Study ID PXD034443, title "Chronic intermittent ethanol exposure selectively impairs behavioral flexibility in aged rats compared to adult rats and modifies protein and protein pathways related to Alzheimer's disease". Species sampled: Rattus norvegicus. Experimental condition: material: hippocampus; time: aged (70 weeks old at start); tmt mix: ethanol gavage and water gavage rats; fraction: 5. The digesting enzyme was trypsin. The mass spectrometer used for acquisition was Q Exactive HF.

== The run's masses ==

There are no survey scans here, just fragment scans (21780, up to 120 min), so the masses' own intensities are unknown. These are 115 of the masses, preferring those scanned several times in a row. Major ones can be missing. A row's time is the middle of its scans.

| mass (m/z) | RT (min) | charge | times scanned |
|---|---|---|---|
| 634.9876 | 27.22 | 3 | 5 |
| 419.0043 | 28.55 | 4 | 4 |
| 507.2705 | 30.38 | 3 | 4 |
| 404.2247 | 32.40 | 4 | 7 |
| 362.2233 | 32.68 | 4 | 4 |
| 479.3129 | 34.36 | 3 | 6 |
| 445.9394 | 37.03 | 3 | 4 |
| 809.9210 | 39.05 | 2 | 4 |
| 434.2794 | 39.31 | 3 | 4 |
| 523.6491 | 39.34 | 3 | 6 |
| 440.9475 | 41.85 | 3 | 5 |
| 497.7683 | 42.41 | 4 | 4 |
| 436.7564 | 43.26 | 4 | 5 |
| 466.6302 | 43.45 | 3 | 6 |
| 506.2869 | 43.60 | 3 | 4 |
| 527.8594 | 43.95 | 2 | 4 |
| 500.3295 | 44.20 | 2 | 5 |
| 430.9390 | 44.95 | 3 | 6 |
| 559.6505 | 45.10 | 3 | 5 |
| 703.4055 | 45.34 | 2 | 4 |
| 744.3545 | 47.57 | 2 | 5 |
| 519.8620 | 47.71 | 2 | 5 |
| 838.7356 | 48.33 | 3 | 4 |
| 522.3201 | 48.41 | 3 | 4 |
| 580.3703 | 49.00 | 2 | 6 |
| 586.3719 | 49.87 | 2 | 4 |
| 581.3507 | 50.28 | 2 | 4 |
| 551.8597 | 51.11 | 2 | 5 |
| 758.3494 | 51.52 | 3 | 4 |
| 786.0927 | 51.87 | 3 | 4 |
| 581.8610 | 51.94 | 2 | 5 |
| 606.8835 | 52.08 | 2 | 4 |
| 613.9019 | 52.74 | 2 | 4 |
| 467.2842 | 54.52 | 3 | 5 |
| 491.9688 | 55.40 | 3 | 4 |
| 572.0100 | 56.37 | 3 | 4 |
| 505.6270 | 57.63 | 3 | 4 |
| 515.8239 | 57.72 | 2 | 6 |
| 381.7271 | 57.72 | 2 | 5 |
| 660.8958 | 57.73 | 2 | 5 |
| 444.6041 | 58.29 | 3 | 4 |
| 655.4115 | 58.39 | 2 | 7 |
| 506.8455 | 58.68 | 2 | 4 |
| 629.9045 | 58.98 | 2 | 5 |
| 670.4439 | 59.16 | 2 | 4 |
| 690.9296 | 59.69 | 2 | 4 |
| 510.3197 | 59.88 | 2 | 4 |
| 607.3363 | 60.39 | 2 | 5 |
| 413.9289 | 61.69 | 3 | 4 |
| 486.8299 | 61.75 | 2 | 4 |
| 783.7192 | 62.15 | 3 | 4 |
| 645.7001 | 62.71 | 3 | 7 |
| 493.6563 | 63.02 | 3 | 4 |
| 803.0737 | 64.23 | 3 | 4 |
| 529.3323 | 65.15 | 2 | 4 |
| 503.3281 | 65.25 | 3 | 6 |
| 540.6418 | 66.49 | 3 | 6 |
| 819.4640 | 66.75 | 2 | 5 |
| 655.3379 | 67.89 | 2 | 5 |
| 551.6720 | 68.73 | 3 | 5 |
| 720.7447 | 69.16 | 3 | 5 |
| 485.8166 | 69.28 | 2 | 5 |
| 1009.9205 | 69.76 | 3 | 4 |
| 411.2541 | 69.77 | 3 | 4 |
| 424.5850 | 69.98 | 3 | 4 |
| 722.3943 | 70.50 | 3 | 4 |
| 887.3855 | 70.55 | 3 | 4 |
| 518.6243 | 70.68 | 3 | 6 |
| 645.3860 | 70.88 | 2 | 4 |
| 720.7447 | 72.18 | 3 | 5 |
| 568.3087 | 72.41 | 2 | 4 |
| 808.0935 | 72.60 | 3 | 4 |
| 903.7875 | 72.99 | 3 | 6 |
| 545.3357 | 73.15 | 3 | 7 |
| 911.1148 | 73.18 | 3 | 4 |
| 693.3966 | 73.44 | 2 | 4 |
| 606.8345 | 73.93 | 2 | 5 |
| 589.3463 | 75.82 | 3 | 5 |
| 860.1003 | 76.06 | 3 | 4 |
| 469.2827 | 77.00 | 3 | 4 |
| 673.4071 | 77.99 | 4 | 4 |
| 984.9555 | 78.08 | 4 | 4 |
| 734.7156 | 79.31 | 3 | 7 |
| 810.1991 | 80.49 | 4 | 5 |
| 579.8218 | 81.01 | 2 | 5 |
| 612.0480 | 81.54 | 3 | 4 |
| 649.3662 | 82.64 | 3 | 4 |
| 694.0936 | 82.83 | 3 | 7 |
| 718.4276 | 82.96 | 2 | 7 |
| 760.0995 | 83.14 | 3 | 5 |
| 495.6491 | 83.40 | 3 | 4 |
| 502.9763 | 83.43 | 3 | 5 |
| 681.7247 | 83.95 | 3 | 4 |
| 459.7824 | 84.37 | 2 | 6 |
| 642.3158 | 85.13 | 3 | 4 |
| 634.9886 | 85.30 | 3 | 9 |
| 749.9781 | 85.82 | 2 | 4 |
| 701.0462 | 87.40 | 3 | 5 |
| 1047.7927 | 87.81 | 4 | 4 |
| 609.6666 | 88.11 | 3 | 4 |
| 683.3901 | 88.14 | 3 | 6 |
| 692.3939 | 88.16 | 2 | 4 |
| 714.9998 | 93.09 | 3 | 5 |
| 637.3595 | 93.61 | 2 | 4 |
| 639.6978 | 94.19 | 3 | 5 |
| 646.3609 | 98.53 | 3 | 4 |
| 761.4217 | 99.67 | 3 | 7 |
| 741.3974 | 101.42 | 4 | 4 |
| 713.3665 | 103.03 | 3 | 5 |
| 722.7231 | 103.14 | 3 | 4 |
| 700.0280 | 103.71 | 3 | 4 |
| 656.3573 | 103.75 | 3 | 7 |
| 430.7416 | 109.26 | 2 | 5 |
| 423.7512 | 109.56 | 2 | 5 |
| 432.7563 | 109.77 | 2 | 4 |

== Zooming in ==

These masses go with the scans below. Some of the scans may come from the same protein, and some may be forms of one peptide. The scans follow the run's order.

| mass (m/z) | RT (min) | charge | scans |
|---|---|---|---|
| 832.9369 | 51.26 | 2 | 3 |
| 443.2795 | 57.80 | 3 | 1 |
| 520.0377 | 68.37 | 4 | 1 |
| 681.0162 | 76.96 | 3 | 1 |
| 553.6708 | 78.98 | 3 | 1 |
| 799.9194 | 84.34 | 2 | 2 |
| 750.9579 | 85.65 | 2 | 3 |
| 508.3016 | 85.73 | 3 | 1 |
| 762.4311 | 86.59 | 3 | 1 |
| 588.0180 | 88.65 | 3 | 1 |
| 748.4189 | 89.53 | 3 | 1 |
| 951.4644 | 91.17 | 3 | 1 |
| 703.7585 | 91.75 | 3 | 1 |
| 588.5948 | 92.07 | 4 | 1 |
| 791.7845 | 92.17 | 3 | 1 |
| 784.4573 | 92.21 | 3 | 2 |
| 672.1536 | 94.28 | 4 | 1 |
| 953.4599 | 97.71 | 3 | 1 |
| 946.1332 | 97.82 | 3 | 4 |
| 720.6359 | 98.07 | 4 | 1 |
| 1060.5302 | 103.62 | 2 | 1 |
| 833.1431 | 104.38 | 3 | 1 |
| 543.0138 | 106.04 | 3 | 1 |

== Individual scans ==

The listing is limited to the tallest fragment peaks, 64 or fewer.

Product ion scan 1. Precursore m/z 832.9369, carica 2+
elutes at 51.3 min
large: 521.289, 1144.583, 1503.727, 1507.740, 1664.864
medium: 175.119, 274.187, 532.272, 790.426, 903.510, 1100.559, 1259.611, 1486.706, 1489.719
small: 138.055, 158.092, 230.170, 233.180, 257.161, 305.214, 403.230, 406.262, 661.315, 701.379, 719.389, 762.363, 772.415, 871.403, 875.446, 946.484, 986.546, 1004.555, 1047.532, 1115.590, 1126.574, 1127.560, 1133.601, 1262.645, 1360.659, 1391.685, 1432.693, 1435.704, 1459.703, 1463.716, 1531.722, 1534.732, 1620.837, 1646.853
Fragment annotation:
- 175.12: y1
- 274.19: y2
- 403.23: y3
- 532.27: y4
- 661.32: y5
- 762.36: y6
- 875.45: y7
- 946.48: y8
- 1047.53: y9
- 1144.58: y10
- 1259.61: y11
- 406.26: b1
- 521.29: b2
- 719.39: b4
- 790.43: b5
- 903.51: b6
- 1004.56: b7
- 1133.60: b8
- 1262.65: b9
- 1391.69: b10
- 158.09: y1-17
- 257.16: y2-17
- 1126.57: y10-18
- 1127.56: y10-17
- 701.38: b4-18
- 772.42: b5-18
- 986.55: b7-18
- 1115.59: b8-18
- 1664.86: parent
- 305.21: intact tag
Peptide candidates:
1) [TMTpro]-TDPTALTEEEVR: 99%
From: Monofunctional C1-tetrahydrofolate synthase, mitochondrial (Mthfd1l, B2GUZ3)

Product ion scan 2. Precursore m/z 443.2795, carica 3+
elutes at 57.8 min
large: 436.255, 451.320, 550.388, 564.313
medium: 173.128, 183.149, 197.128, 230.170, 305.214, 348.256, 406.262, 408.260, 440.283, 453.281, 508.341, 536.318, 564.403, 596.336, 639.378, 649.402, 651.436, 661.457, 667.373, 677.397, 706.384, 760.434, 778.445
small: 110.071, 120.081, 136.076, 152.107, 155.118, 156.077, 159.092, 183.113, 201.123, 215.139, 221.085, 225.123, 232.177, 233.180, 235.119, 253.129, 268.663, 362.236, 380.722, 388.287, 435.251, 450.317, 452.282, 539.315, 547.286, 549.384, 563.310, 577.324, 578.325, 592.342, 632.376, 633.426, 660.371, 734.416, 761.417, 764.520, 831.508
Fragment annotation:
- 451.32: y1
- 564.40: y2
- 661.46: y3
- 452.28: b1
- 539.32: b2
- 596.34: b3
- 667.37: b4
- 578.33: b3-18
- 639.38: a4
- 120.08: immonium F
- 305.21: intact tag
Peptide candidates:
1) [TMTpro]-FSGAPLK[TMTpro]: 98%
From: Metaxin (Mtx3, A0ABK0LPS2)

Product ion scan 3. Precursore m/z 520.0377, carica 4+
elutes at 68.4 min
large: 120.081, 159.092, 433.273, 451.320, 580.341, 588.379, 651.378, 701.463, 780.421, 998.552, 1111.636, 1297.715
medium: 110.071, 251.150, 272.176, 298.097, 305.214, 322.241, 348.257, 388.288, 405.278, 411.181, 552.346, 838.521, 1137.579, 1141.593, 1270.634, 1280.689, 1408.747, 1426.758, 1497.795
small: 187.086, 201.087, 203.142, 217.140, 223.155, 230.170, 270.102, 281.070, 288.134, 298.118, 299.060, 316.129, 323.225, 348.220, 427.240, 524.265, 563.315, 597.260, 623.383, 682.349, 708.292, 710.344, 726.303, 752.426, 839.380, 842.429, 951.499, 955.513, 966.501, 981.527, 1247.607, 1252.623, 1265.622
Fragment annotation:
- 451.32: y1
- 588.38: y2
- 701.46: y3
- 838.52: y4
- 998.55: y5
- 1111.64: y6
- 1297.72: y7
- 1426.76: y8
- 1497.80: y9
- 433.27: b1
- 580.34: b2
- 651.38: b3
- 780.42: b4
- 966.50: b5
- 981.53: y5-17
- 1280.69: y7-17
- 1408.75: y8-18
- 563.32: b2-17
- 405.28: a1
- 552.35: a2
- 623.38: a3
- 752.43: a4
- 201.09: int. AE
- 223.16: int. HL-28
- 251.15: int. HL
- 270.10: int. C[Carbamidomethyl]H-28
- 288.13: int. EW-28
- 298.10: int. C[Carbamidomethyl]H
- 298.12: int. EW-18
- 316.13: int. EW
- 411.18: int. IC[Carbamidomethyl]H
- 524.27: int. IC[Carbamidomethyl]HL
- 597.26: int. WIC[Carbamidomethyl]H
- 110.07: immonium H
- 120.08: immonium F
- 159.09: immonium W
- 305.21: intact tag
Peptide candidates:
1) [TMTpro]-QFAEWIC[Carbamidomethyl]HLHK[TMTpro]: 99%
From: Exosome RNA helicase MTR4 (Mtrex, A0A8I5ZXU0)

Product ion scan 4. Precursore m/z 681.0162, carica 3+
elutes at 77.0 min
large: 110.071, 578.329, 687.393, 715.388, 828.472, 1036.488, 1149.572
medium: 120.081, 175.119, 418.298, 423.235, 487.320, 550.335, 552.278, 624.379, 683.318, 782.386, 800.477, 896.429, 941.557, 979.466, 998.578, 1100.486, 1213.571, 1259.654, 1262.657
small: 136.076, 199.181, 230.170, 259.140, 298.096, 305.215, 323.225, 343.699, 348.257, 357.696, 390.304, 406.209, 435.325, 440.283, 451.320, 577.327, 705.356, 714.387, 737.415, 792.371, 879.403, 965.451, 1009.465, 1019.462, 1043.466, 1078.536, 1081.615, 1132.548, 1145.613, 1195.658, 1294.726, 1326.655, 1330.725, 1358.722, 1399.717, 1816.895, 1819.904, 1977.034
Fragment annotation:
- 175.12: y1
- 423.24: y3
- 552.28: y4
- 683.32: y5
- 782.39: y6
- 896.43: y7
- 1043.47: y8
- 1100.49: y9
- 1213.57: y10
- 1326.66: y11
- 418.30: b1
- 578.33: b2
- 715.39: b3
- 828.47: b4
- 941.56: b5
- 998.58: b6
- 1145.61: b7
- 1259.65: b8
- 1358.72: b9
- 259.14: y2-17
- 406.21: y3-17
- 879.40: y7-17
- 979.47: y8-64
- 1036.49: y9-64
- 1149.57: y10-64
- 1262.66: y11-64
- 1399.72: y12-64
- 1081.62: b7-64
- 1195.66: b8-64
- 1294.73: b9-64
- 390.30: a1
- 550.34: a2
- 687.39: a3
- 800.48: a4
- 1330.73: a9
- 298.10: int. C[Carbamidomethyl]H
- 110.07: immonium H
- 120.08: immonium F
- 305.22: intact tag
Peptide candidates:
1) [TMTpro]-LC[Carbamidomethyl]HLLGM[Oxidation]NVMEFTR: 99%
From: Myosin-10 (Myh10, Q9JLT0)

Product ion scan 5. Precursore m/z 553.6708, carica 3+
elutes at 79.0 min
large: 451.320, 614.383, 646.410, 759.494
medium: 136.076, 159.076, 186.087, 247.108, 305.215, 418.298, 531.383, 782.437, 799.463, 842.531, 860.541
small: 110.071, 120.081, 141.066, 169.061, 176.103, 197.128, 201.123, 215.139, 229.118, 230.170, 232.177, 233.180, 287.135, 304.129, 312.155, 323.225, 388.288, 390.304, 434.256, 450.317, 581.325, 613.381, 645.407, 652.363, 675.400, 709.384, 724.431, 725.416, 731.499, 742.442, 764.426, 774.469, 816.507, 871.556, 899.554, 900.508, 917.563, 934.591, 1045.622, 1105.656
Fragment annotation:
- 451.32: y1
- 614.38: y2
- 742.44: y3
- 799.46: y4
- 900.51: y5
- 418.30: b1
- 531.38: b2
- 646.41: b3
- 759.49: b4
- 860.54: b5
- 917.56: b6
- 1045.62: b7
- 724.43: y3-18
- 725.42: y3-17
- 782.44: y4-17
- 842.53: b5-18
- 899.55: b6-18
- 390.30: a1
- 731.50: a4
- 141.07: int. TG-18
- 159.08: int. TG
- 186.09: int. GQ
- 197.13: int. IT-18
- 201.12: int. LD-28
- 215.14: int. IT
- 229.12: int. LD
- 287.14: int. TGQ
- 136.08: immonium Y
- 305.22: intact tag
Peptide candidates:
1) [TMTpro]-LLDITGQYK[TMTpro]: 99%
From: Monocarboxylate transporter 2 (Slc16a7, Q63344)

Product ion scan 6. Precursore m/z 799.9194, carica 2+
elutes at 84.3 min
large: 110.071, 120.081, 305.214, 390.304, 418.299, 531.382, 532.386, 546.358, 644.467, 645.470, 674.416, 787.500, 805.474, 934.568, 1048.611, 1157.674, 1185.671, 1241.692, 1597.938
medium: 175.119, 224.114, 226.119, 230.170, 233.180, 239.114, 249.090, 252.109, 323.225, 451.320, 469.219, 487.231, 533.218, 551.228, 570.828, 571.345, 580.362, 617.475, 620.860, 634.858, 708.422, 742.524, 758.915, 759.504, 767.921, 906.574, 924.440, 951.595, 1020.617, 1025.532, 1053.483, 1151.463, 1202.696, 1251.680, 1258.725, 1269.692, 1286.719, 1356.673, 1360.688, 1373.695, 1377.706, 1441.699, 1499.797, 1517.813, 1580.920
Fragment annotation:
- 551.23: y4
- 1053.48: y8
- 418.30: b1
- 546.36: b2
- 674.42: b3
- 787.50: b4
- 934.57: b5
- 1048.61: b6
- 1185.67: b7
- 1286.72: b8
- 487.23: y4-64
- 533.22: y4-18
- 1269.69: b8-17
- 634.86: b8-18^2+
- 390.30: a1
- 759.50: a4
- 906.57: a5
- 1020.62: a6
- 1157.67: a7
- 1258.73: a8
- 767.92: parent-64^2+
- 224.11: int. NH-28
- 239.11: int. HT
- 249.09: int. TM[Oxidation]
- 252.11: int. NH
- 110.07: immonium H
- 120.08: immonium F
- 305.21: intact tag
Peptide candidates:
1) [TMTpro]-LQQLFNHTM[Oxidation]F: 99%
From: Myosin-10 (Myh10, Q9JLT0) (or a close relative)

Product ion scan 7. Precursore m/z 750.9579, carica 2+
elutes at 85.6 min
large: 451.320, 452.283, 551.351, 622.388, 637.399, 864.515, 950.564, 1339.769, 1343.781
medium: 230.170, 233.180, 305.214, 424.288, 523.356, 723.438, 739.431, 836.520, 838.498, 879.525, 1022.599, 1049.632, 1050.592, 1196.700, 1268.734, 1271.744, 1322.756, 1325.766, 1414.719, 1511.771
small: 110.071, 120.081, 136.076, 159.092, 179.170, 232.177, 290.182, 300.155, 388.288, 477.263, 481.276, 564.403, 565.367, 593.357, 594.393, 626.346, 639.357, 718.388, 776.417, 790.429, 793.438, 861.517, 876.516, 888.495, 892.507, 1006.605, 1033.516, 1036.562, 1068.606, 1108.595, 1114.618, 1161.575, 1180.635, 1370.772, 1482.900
Fragment annotation:
- 451.32: y1
- 637.40: y2
- 879.53: y4
- 950.56: y5
- 1049.63: y6
- 452.28: b1
- 551.35: b2
- 622.39: b3
- 864.52: b5
- 1050.59: b6
- 861.52: y4-18
- 424.29: a1
- 523.36: a2
- 594.39: a3
- 836.52: a5
- 1022.60: a6
- 300.16: int. VAE
- 120.08: immonium F
- 159.09: immonium W
- 305.21: intact tag
Peptide candidates:
1) [TMTpro]-FVAELWK[TMTpro]: 95%
From: Myosin-10 (Myh10, Q9JLT0)
Probable co-eluting peptide: [TMTpro]-YGTIVIQYVFPPGVQGAEHPNPGVR/4 at m/z 750.66, with b3 626.35, y6 639.36, b4 739.43, y7 776.42, b5 838.50, y10 1033.52, y11 1161.58, y14 1414.72, y15 1511.77

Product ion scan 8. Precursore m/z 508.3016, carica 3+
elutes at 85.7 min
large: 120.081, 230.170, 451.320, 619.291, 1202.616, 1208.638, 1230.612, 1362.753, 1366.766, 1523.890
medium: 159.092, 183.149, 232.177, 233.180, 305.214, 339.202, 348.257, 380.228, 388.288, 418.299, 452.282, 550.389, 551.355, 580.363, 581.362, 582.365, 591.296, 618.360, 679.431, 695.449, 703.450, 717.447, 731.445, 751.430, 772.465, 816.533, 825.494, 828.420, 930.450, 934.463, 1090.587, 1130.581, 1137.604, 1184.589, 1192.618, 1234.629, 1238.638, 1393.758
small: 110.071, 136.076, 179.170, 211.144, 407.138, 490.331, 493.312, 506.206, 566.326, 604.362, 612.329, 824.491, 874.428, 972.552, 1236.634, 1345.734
Fragment annotation: nothing assigned
Peptide candidates: no confident match

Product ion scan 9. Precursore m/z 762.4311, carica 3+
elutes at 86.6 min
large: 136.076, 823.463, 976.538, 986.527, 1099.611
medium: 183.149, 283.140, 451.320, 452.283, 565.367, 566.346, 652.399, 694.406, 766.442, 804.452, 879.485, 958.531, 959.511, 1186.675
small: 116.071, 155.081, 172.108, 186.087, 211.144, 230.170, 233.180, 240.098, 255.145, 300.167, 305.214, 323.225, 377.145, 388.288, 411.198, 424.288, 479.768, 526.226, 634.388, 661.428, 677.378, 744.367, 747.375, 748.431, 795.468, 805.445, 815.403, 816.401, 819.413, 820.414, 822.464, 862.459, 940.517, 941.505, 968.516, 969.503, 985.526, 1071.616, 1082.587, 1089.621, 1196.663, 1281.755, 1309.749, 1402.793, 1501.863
Fragment annotation:
- 451.32: y1
- 566.35: y2
- 694.41: y3
- 822.46: y4
- 879.49: y5
- 976.54: y6
- 1089.62: y7
- 1186.68: y8
- 452.28: b1
- 565.37: b2
- 652.40: b3
- 766.44: b4
- 823.46: b5
- 986.53: b6
- 1099.61: b7
- 1196.66: b8
- 1309.75: b9
- 677.38: y3-17
- 804.45: y4-18
- 862.46: y5-17
- 958.53: y6-18
- 959.51: y6-17
- 479.77: y6-18^2+
- 1071.62: y7-18
- 1281.76: y9-18
- 634.39: b3-18
- 748.43: b4-18
- 805.45: b5-18
- 968.52: b6-18
- 969.50: b6-17
- 1082.59: b7-17
- 424.29: a1
- 795.47: a5
- 155.08: int. PG
- 183.15: int. IP-28
- 186.09: int. GQ
- 211.14: int. IP
- 283.14: int. PGQ
- 411.20: int. PGQQ
- 526.23: int. PGQQD
- 136.08: immonium Y
- 305.21: intact tag
Peptide candidates:
1) [TMTpro]-FLSNGYIPIPGQQDK[TMTpro]: 99%
From: Myosin-10 (Myh10, Q9JLT0)

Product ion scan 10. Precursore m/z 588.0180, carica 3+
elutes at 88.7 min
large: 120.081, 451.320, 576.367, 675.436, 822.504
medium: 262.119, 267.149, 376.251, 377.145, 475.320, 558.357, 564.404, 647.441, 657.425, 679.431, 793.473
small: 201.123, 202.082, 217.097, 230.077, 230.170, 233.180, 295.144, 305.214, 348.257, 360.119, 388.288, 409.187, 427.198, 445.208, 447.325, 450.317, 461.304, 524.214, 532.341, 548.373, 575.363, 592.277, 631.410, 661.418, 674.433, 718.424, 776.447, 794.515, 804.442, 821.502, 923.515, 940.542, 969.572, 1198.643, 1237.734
Fragment annotation:
- 451.32: y1
- 564.40: y2
- 679.43: y3
- 793.47: y4
- 940.54: y5
- 376.25: b1
- 475.32: b2
- 576.37: b3
- 675.44: b4
- 822.50: b5
- 969.57: b6
- 1198.64: b8
- 661.42: y3-18
- 776.45: y4-17
- 923.52: y5-17
- 558.36: b3-18
- 657.43: b4-18
- 348.26: a1
- 447.33: a2
- 548.37: a3
- 647.44: a4
- 201.12: int. VT
- 202.08: int. ND-28
- 230.08: int. ND
- 262.12: int. FN
- 267.15: int. FF-28
- 295.14: int. FF
- 377.15: int. FND
- 409.19: int. FFN
- 524.21: int. FFND
- 120.08: immonium F
- 305.21: intact tag
Peptide candidates:
1) [TMTpro]-AVTVFFNDIK[TMTpro]: 99%
From: Monocarboxylate transporter 2 (Slc16a7, Q63344)

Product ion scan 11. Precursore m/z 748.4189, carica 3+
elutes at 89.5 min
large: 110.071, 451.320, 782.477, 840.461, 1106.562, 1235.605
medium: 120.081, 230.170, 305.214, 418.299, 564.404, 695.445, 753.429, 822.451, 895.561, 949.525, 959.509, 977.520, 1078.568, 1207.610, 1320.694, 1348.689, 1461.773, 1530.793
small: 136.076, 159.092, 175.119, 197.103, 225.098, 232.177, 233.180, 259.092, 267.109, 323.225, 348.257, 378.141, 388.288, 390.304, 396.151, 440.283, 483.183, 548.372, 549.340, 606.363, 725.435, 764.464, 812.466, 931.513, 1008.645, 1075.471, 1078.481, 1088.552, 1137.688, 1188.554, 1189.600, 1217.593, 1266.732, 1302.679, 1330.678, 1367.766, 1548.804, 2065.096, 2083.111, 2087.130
Fragment annotation:
- 451.32: y1
- 564.40: y2
- 695.45: y3
- 782.48: y4
- 895.56: y5
- 1008.65: y6
- 1137.69: y7
- 1266.73: y8
- 418.30: b1
- 549.34: b2
- 606.36: b3
- 753.43: b4
- 840.46: b5
- 977.52: b6
- 1106.56: b7
- 1235.61: b8
- 1348.69: b9
- 1461.77: b10
- 1548.80: b11
- 764.46: y4-18
- 822.45: b5-18
- 959.51: b6-18
- 1088.55: b7-18
- 1217.59: b8-18
- 1330.68: b9-18
- 1530.79: b11-18
- 390.30: a1
- 725.44: a4
- 812.47: a5
- 949.53: a6
- 1078.57: a7
- 1207.61: a8
- 1320.69: a9
- 197.10: int. SH-28
- 225.10: int. SH
- 259.09: int. EE
- 267.11: int. HE
- 378.14: int. HEE-18
- 396.15: int. HEE
- 483.18: int. SHEE
- 110.07: immonium H
- 120.08: immonium F
- 305.21: intact tag
Peptide candidates:
1) [TMTpro]-IMGFSHEEILSMLK[TMTpro]: 99%
From: Myosin-10 (Myh10, Q9JLT0)

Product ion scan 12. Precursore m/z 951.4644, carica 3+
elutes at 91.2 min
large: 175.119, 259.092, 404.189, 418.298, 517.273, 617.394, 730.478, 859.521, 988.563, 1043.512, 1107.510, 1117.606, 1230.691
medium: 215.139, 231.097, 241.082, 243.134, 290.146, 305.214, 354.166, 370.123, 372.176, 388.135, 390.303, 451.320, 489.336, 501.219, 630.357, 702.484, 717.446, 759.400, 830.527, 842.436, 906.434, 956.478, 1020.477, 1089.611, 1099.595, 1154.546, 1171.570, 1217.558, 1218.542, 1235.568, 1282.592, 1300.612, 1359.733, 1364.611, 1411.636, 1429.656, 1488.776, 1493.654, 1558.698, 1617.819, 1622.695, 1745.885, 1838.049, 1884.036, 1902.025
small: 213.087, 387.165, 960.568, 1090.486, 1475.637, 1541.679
Fragment annotation:
- 175.12: y1
- 290.15: y2
- 404.19: y3
- 517.27: y4
- 630.36: y5
- 759.40: y6
- 906.43: y7
- 1020.48: y8
- 1107.51: y9
- 1235.57: y10
- 1364.61: y11
- 1493.65: y12
- 1622.70: y13
- 418.30: b1
- 489.34: b2
- 617.39: b3
- 730.48: b4
- 859.52: b5
- 988.56: b6
- 1117.61: b7
- 1230.69: b8
- 1359.73: b9
- 1488.78: b10
- 1617.82: b11
- 1745.89: b12
- 387.17: y3-17
- 842.44: y7-64
- 956.48: y8-64
- 1043.51: y9-64
- 1090.49: y9-17
- 1171.57: y10-64
- 1217.56: y10-18
- 1218.54: y10-17
- 1300.61: y11-64
- 1429.66: y12-64
- 1475.64: y12-18
- 1558.70: y13-64
- 1099.60: b7-18
- 390.30: a1
- 702.48: a4
- 960.57: a6
- 1089.61: a7
- 215.14: int. LE-28
- 231.10: int. EE-28
- 241.08: int. EE-18
- 243.13: int. LE
- 259.09: int. EE
- 354.17: int. LEE-18
- 370.12: int. EEE-18
- 372.18: int. LEE
- 388.14: int. EEE
- 501.22: int. LEEE
- 305.21: intact tag
Peptide candidates:
1) [TMTpro]-IAQLEEELEEEQSNM[Oxidation]ELLNDR: 99%
From: Myosin-10 (Myh10, Q9JLT0)

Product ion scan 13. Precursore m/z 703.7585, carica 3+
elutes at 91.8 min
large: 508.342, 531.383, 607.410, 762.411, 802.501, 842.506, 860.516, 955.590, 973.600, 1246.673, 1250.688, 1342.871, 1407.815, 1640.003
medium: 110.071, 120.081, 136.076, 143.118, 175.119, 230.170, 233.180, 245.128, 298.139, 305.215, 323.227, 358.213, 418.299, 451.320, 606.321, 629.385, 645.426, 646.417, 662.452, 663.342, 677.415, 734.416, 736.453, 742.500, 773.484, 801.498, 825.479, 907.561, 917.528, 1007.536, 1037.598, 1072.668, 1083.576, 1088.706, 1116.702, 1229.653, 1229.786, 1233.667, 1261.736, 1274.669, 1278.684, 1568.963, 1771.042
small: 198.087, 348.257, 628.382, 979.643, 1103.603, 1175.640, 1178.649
Fragment annotation:
- 451.32: y1
- 508.34: y2
- 607.41: y3
- 736.45: y4
- 1037.60: y7
- 418.30: b1
- 531.38: b2
- 645.43: b3
- 773.48: b4
- 860.52: b5
- 973.60: b6
- 1072.67: b7
- 842.51: b5-18
- 955.59: b6-18
- 305.22: intact tag
Peptide candidates:
1) [TMTpro]-LINQSLVMGIEVGK[TMTpro]: 99%
From: Rho GTPase-activating protein 20 (Arhgap20, Q6REY9)

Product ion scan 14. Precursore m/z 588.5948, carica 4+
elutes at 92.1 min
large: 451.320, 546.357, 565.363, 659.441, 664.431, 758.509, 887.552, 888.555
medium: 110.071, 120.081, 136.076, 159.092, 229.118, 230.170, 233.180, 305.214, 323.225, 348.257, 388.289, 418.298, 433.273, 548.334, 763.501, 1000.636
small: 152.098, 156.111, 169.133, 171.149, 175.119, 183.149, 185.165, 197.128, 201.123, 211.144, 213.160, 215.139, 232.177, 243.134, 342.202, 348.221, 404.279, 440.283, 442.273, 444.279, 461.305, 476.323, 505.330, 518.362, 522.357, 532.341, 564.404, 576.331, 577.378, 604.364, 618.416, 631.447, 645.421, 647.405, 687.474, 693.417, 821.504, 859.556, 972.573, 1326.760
Fragment annotation:
- 451.32: y1
- 522.36: y2
- 693.42: y4
- 433.27: b1
- 546.36: b2
- 659.44: b3
- 972.57: b6
- 505.33: y2-17
- 518.36: a2
- 631.45: a3
- 120.08: immonium F
- 305.21: intact tag
Peptide candidates:
1) [TMTpro]-QLLQANPILESFGNAK[TMTpro]: 90%
From: Myosin-10 (Myh10, Q9JLT0)

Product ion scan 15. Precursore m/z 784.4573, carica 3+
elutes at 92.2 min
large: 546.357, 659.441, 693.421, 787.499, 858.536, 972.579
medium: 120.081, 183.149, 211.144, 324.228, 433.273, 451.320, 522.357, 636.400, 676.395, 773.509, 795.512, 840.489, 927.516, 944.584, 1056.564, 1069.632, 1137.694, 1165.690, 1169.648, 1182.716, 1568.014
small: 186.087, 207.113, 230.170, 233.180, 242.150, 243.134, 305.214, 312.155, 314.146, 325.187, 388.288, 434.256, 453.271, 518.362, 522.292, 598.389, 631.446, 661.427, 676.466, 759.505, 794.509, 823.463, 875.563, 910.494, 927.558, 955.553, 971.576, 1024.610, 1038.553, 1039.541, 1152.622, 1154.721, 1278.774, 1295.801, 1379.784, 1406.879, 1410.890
The same neutral mass as scan 14, at another charge and at about the same time. Shared peaks include scan 14's b1, b2, b3, b6, y1, y2 and y4.
Fragment annotation:
- 451.32: y1
- 522.36: y2
- 636.40: y3
- 693.42: y4
- 840.49: y5
- 927.52: y6
- 1056.56: y7
- 1169.65: y8
- 1379.78: y10
- 433.27: b1
- 546.36: b2
- 659.44: b3
- 787.50: b4
- 858.54: b5
- 972.58: b6
- 1069.63: b7
- 1182.72: b8
- 1295.80: b9
- 676.40: y4-17
- 823.46: y5-17
- 910.49: y6-17
- 1038.55: y7-18
- 1039.54: y7-17
- 1152.62: y8-17
- 955.55: b6-17
- 1165.69: b8-17
- 1278.77: b9-17
- 518.36: a2
- 631.45: a3
- 759.51: a4
- 944.58: a6
- 1154.72: a8
- 183.15: int. PI-28
- 186.09: int. AN
- 211.14: int. PI
- 242.15: int. LQ
- 243.13: int. LE
- 314.15: int. QAN
- 324.23: int. PIL
- 325.19: int. NPI
- 453.27: int. PILE
- 120.08: immonium F
- 305.21: intact tag
Peptide candidates:
1) [TMTpro]-QLLQANPILESFGNAK[TMTpro]: 99%
From: Myosin-10 (Myh10, Q9JLT0)

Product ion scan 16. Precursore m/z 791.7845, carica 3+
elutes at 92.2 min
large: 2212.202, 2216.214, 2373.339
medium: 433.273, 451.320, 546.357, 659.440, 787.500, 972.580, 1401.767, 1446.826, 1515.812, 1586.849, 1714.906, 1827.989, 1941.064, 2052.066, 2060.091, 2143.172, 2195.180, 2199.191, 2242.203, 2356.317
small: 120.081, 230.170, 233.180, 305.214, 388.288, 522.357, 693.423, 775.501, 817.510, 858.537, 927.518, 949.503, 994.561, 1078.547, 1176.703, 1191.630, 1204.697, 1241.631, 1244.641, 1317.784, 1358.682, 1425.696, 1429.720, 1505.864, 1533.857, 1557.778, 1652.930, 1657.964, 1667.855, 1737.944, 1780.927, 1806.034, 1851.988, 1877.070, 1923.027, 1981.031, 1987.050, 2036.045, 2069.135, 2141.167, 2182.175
Compared with scan 14, this peptide measures about 21.98 Da heavier. The peaks in common include that scan's b1, b2, b3, b6, y1, y2 and y4.
Fragment annotation:
- 451.32: y1
- 522.36: y2
- 693.42: y4
- 927.52: y6
- 1078.55: y7
- 1191.63: y8
- 1401.77: y10
- 1515.81: y11
- 1586.85: y12
- 1714.91: y13
- 1827.99: y14
- 1941.06: y15
- 433.27: b1
- 546.36: b2
- 659.44: b3
- 787.50: b4
- 858.54: b5
- 972.58: b6
- 1446.83: b10
- 1533.86: b11
- 1737.94: b13
- 1851.99: b14
- 1923.03: b15
- 1505.86: a11
- 2373.34: parent
- 120.08: immonium F
- 305.21: intact tag
Peptide candidates:
1) [TMTpro]-QLLQANPILESFGNAK[TMTpro] with a sodium ion in place of a proton (+21.982 Da); the site is not settled: 90%
From: Myosin-10 (Myh10, Q9JLT0)

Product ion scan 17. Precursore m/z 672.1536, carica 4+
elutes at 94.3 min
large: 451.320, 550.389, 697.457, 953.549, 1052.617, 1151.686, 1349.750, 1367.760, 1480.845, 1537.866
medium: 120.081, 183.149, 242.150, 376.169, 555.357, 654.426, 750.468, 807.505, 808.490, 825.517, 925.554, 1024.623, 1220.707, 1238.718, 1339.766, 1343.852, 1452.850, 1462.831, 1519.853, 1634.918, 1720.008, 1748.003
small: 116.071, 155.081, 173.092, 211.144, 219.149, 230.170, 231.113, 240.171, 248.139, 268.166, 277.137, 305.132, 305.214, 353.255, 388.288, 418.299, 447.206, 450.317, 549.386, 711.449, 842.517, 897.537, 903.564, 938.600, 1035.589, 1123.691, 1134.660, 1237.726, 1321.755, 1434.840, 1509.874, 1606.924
Fragment annotation:
- 451.32: y1
- 550.39: y2
- 697.46: y3
- 825.52: y4
- 938.60: y5
- 1134.66: y18^2+
- 418.30: b1
- 555.36: b2
- 654.43: b3
- 711.45: b4
- 953.55: b6
- 1052.62: b7
- 1151.69: b8
- 1238.72: b9
- 1367.76: b10
- 1480.85: b11
- 1537.87: b12
- 1634.92: b13
- 1748.00: b14
- 807.51: y4-18
- 808.49: y4-17
- 1035.59: b7-17
- 1220.71: b9-18
- 1349.75: b10-18
- 1462.83: b11-18
- 1519.85: b12-18
- 925.55: a6
- 1024.62: a7
- 1123.69: a8
- 1339.77: a10
- 1452.85: a11
- 1509.87: a12
- 1606.92: a13
- 1720.01: a14
- 155.08: int. GP
- 183.15: int. PI-28
- 211.14: int. PI
- 242.15: int. IQ
- 268.17: int. LGP
- 120.08: immonium F
- 305.21: intact tag
Peptide candidates:
1) [TMTpro]-IHVGNQVVSELGPIIQFVK[TMTpro]: 99%
From: Metaxin 2 (Mtx2, A0A8I5ZX94)

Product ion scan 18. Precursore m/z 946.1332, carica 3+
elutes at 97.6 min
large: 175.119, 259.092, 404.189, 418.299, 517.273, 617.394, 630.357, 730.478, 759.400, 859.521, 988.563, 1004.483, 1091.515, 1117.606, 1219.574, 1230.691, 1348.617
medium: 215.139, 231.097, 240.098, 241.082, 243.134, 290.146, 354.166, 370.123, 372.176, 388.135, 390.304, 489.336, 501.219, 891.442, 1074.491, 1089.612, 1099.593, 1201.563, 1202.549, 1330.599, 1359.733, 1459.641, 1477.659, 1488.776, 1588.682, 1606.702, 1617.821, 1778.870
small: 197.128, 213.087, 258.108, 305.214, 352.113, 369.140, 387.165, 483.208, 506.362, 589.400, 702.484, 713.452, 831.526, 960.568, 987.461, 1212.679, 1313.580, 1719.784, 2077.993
Relative to scan 12, the neutral mass is about 15.99 Da lighter. Recurring here: scan 12's b10, b11, y1, y2, y3, y4, y5 and y6. Moved by the same mass: scan 12's y8 to 1004.48, y9 to 1091.52, y10 to 1219.57, y11 to 1348.62, y12 to 1477.66.
Fragment annotation:
- 175.12: y1
- 290.15: y2
- 404.19: y3
- 517.27: y4
- 630.36: y5
- 759.40: y6
- 1004.48: y8
- 1091.52: y9
- 1219.57: y10
- 1348.62: y11
- 1477.66: y12
- 1606.70: y13
- 1719.78: y14
- 418.30: b1
- 489.34: b2
- 617.39: b3
- 730.48: b4
- 859.52: b5
- 988.56: b6
- 1117.61: b7
- 1230.69: b8
- 1359.73: b9
- 1488.78: b10
- 1617.82: b11
- 2077.99: b15
- 387.17: y3-17
- 987.46: y8-17
- 1074.49: y9-17
- 1201.56: y10-18
- 1202.55: y10-17
- 1330.60: y11-18
- 1459.64: y12-18
- 1588.68: y13-18
- 713.45: b4-17
- 1099.59: b7-18
- 1212.68: b8-18
- 390.30: a1
- 589.40: a3
- 702.48: a4
- 831.53: a5
- 960.57: a6
- 1089.61: a7
- 215.14: int. LE-28
- 231.10: int. EE-28
- 240.10: int. EQ-18
- 241.08: int. EE-18
- 243.13: int. LE
- 258.11: int. EQ
- 259.09: int. EE
- 354.17: int. LEE-18
- 370.12: int. EEE-18
- 372.18: int. LEE
- 388.14: int. EEE
- 501.22: int. LEEE
- 305.21: intact tag
Peptide candidates:
1) [TMTpro]-IAQLEEELEEEQSNMELLNDR: 99%
From: Myosin-10 (Myh10, Q9JLT0)

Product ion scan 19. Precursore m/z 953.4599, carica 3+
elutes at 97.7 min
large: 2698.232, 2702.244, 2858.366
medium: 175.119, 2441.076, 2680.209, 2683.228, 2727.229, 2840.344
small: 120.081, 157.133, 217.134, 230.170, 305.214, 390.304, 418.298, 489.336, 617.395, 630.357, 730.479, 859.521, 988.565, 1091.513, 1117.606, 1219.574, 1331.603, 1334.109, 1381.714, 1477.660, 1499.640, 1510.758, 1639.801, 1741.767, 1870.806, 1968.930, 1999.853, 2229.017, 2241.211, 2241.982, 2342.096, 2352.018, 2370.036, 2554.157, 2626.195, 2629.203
Fragment annotation: nothing assigned
Peptide candidates: unknown

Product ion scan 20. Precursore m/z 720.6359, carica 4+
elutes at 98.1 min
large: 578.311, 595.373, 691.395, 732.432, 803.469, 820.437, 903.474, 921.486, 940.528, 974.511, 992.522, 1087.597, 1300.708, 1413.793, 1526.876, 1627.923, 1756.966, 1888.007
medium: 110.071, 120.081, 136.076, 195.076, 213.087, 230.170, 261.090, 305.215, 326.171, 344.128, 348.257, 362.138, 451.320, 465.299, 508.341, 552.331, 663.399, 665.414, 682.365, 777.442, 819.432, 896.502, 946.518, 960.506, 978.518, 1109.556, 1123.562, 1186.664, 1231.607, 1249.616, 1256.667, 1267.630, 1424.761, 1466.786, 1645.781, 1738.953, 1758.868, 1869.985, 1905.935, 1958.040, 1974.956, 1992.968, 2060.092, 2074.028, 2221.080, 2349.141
Fragment annotation:
- 451.32: y1
- 508.34: y2
- 595.37: y3
- 732.43: y4
- 803.47: y5
- 940.53: y6
- 1087.60: y7
- 1186.66: y8
- 1300.71: y9
- 1413.79: y10
- 1526.88: y11
- 1627.92: y12
- 1756.97: y13
- 1888.01: y14
- 2060.09: y16
- 578.31: b3
- 691.40: b4
- 820.44: b5
- 921.49: b6
- 992.52: b7
- 1123.56: b8
- 1738.95: y13-18
- 1869.99: y14-18
- 903.47: b6-18
- 974.51: b7-18
- 663.40: a4
- 960.51: parent^3+
- 261.09: int. ME
- 344.13: int. MET-18
- 362.14: int. MET
- 110.07: immonium H
- 120.08: immonium F
- 305.22: intact tag
Peptide candidates:
1) [TMTpro]-GSELETAMETLINVFHAHSGK[TMTpro]: 99%
From: Protein S100-A1 (S100a1, P35467)

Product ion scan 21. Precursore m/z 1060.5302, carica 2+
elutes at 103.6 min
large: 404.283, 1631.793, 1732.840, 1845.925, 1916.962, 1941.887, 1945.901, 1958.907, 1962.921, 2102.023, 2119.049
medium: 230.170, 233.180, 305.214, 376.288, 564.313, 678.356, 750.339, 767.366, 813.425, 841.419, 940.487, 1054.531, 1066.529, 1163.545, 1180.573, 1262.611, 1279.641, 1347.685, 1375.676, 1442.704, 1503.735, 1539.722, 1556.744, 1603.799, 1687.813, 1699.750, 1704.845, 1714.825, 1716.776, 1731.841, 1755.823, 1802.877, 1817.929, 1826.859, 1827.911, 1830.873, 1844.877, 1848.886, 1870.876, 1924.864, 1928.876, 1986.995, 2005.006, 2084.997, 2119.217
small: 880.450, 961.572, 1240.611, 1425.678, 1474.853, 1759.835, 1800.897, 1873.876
Fragment annotation: nothing assigned
Peptide candidates: no peptide assigned

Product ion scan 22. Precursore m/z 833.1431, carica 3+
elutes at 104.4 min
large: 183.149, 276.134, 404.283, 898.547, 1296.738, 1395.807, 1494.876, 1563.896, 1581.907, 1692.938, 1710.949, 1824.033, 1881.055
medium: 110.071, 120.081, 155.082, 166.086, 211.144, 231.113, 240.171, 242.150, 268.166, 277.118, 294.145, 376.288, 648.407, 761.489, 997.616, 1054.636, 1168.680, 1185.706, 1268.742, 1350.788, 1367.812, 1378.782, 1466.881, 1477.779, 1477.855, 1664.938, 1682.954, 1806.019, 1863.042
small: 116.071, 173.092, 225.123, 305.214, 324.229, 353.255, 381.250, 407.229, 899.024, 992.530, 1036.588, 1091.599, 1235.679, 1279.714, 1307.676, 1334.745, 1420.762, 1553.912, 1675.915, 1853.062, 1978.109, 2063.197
Fragment annotation:
- 166.09: y1
- 294.15: y2
- 407.23: y3
- 404.28: b1
- 648.41: b3
- 761.49: b4
- 898.55: b5
- 997.62: b6
- 1054.64: b7
- 1168.68: b8
- 1296.74: b9
- 1395.81: b10
- 1494.88: b11
- 1581.91: b12
- 1710.95: b13
- 1824.03: b14
- 1881.06: b15
- 1978.11: b16
- 276.13: y2-18
- 277.12: y2-17
- 1279.71: b9-17
- 1378.78: b10-17
- 1477.86: b11-17
- 1563.90: b12-18
- 1692.94: b13-18
- 1806.02: b14-18
- 1863.04: b15-18
- 376.29: a1
- 1268.74: a9
- 1367.81: a10
- 1466.88: a11
- 1553.91: a12
- 1682.95: a13
- 1853.06: a15
- 155.08: int. GP
- 183.15: int. PI-28
- 211.14: int. PI
- 242.15: int. IQ
- 268.17: int. LGP
- 324.23: int. PII
- 381.25: int. LGPI
- 110.07: immonium H
- 120.08: immonium F
- 305.21: intact tag
Peptide candidates:
1) [TMTpro]-VPFIHVGNQVVSELGPIIQF: 99%
From: Metaxin 2 (Mtx2, A0A8I5ZX94)

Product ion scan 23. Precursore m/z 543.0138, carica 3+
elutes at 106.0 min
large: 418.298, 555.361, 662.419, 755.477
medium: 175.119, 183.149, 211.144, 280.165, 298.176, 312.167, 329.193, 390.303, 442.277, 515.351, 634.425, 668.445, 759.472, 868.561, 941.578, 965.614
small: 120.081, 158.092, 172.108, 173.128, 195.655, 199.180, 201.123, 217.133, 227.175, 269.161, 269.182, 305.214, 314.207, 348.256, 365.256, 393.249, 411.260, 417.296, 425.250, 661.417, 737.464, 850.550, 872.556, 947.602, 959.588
Fragment annotation:
- 175.12: y1
- 329.19: y3
- 442.28: y4
- 555.36: y5
- 668.45: y6
- 755.48: y7
- 868.56: y8
- 965.61: y9
- 418.30: b1
- 515.35: b2
- 662.42: b3
- 759.47: b4
- 872.56: b5
- 959.59: b6
- 158.09: y1-17
- 312.17: y3-17
- 425.25: y4-17
- 737.46: y7-18
- 850.55: y8-18
- 947.60: y9-18
- 941.58: b6-18
- 390.30: a1
- 634.43: a3
- 173.13: int. LS-28
- 183.15: int. PL-28
- 199.18: int. LI-28
- 201.12: int. LS
- 211.14: int. PL
- 227.18: int. LI
- 280.17: int. PLS-18
- 298.18: int. PLS
- 314.21: int. LSL
- 411.26: int. PLSL
- 120.08: immonium F
- 305.21: intact tag
Peptide candidates:
1) [TMTpro]-IPFPLSLILPGR: 99%
From: Metaxin (Mtx3, A0ABK0LPS2)

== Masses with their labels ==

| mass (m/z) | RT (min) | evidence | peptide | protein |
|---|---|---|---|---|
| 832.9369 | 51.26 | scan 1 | [TMTpro]-TDPTALTEEEVR | Mthfd1l |
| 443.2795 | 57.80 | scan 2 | [TMTpro]-FSGAPLK[TMTpro] | Mtx3 |
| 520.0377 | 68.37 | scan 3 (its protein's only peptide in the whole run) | [TMTpro]-QFAEWIC[Carbamidomethyl]HLHK[TMTpro] | Mtrex (rests on one peptide) |
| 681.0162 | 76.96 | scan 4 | [TMTpro]-LC[Carbamidomethyl]HLLGM[Oxidation]NVMEFTR | Myh10 |
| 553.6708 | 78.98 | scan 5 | [TMTpro]-LLDITGQYK[TMTpro] | Slc16a7 |
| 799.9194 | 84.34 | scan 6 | [TMTpro]-LQQLFNHTM[Oxidation]F | Myh10 (or a close relative) |
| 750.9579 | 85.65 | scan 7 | [TMTpro]-FVAELWK[TMTpro] | Myh10 |
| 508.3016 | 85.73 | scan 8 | unassigned | - |
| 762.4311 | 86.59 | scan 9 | [TMTpro]-FLSNGYIPIPGQQDK[TMTpro] | Myh10 |
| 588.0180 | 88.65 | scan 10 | [TMTpro]-AVTVFFNDIK[TMTpro] | Slc16a7 |
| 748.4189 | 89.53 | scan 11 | [TMTpro]-IMGFSHEEILSMLK[TMTpro] | Myh10 |
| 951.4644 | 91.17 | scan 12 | [TMTpro]-IAQLEEELEEEQSNM[Oxidation]ELLNDR | Myh10 |
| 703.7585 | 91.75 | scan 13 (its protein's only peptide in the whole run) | [TMTpro]-LINQSLVMGIEVGK[TMTpro] | Arhgap20 (rests on one peptide) |
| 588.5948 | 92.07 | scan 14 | [TMTpro]-QLLQANPILESFGNAK[TMTpro] | Myh10 |
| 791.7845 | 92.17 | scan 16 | [TMTpro]-QLLQANPILESFGNAK[TMTpro] + a sodium ion in place of a proton (+21.982 Da) (site open) | Myh10 |
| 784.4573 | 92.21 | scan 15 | [TMTpro]-QLLQANPILESFGNAK[TMTpro] | Myh10 |
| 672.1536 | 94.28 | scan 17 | [TMTpro]-IHVGNQVVSELGPIIQFVK[TMTpro] | Mtx2 |
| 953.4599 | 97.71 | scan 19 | unassigned | - |
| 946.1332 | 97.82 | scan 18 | [TMTpro]-IAQLEEELEEEQSNMELLNDR | Myh10 |
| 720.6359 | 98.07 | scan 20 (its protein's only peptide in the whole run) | [TMTpro]-GSELETAMETLINVFHAHSGK[TMTpro] | S100a1 (rests on one peptide) |
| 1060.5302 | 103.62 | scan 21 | unassigned | - |
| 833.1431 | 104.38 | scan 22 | [TMTpro]-VPFIHVGNQVVSELGPIIQF | Mtx2 |
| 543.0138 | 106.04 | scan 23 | [TMTpro]-IPFPLSLILPGR | Mtx3 |

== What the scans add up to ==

- Scans 2 and 23: 2 peptides of Metaxin (Mtx3, A0ABK0LPS2). These scans cover residues 32-38 and 130-141 of its 311 residues.
- Scans 4, 6, 7, 9, 11, 12, 14, 15, 16 and 18: 7 peptides of Myosin-10 (Myh10, Q9JLT0). These scans cover residues 217-232, 309-323, 335-348, 381-394, 483-492, 614-620 and 1738-1758 of its 1976 residues. 1 of the peptides could also come from a close relative.
- Scans 5 and 10: 2 peptides of Monocarboxylate transporter 2 (Slc16a7, Q63344). These scans cover residues 45-54 and 400-408 of its 489 residues.
- Scans 17 and 22: 2 peptides of Metaxin 2 (Mtx2, A0A8I5ZX94). These scans cover residues 72-93 of its 312 residues.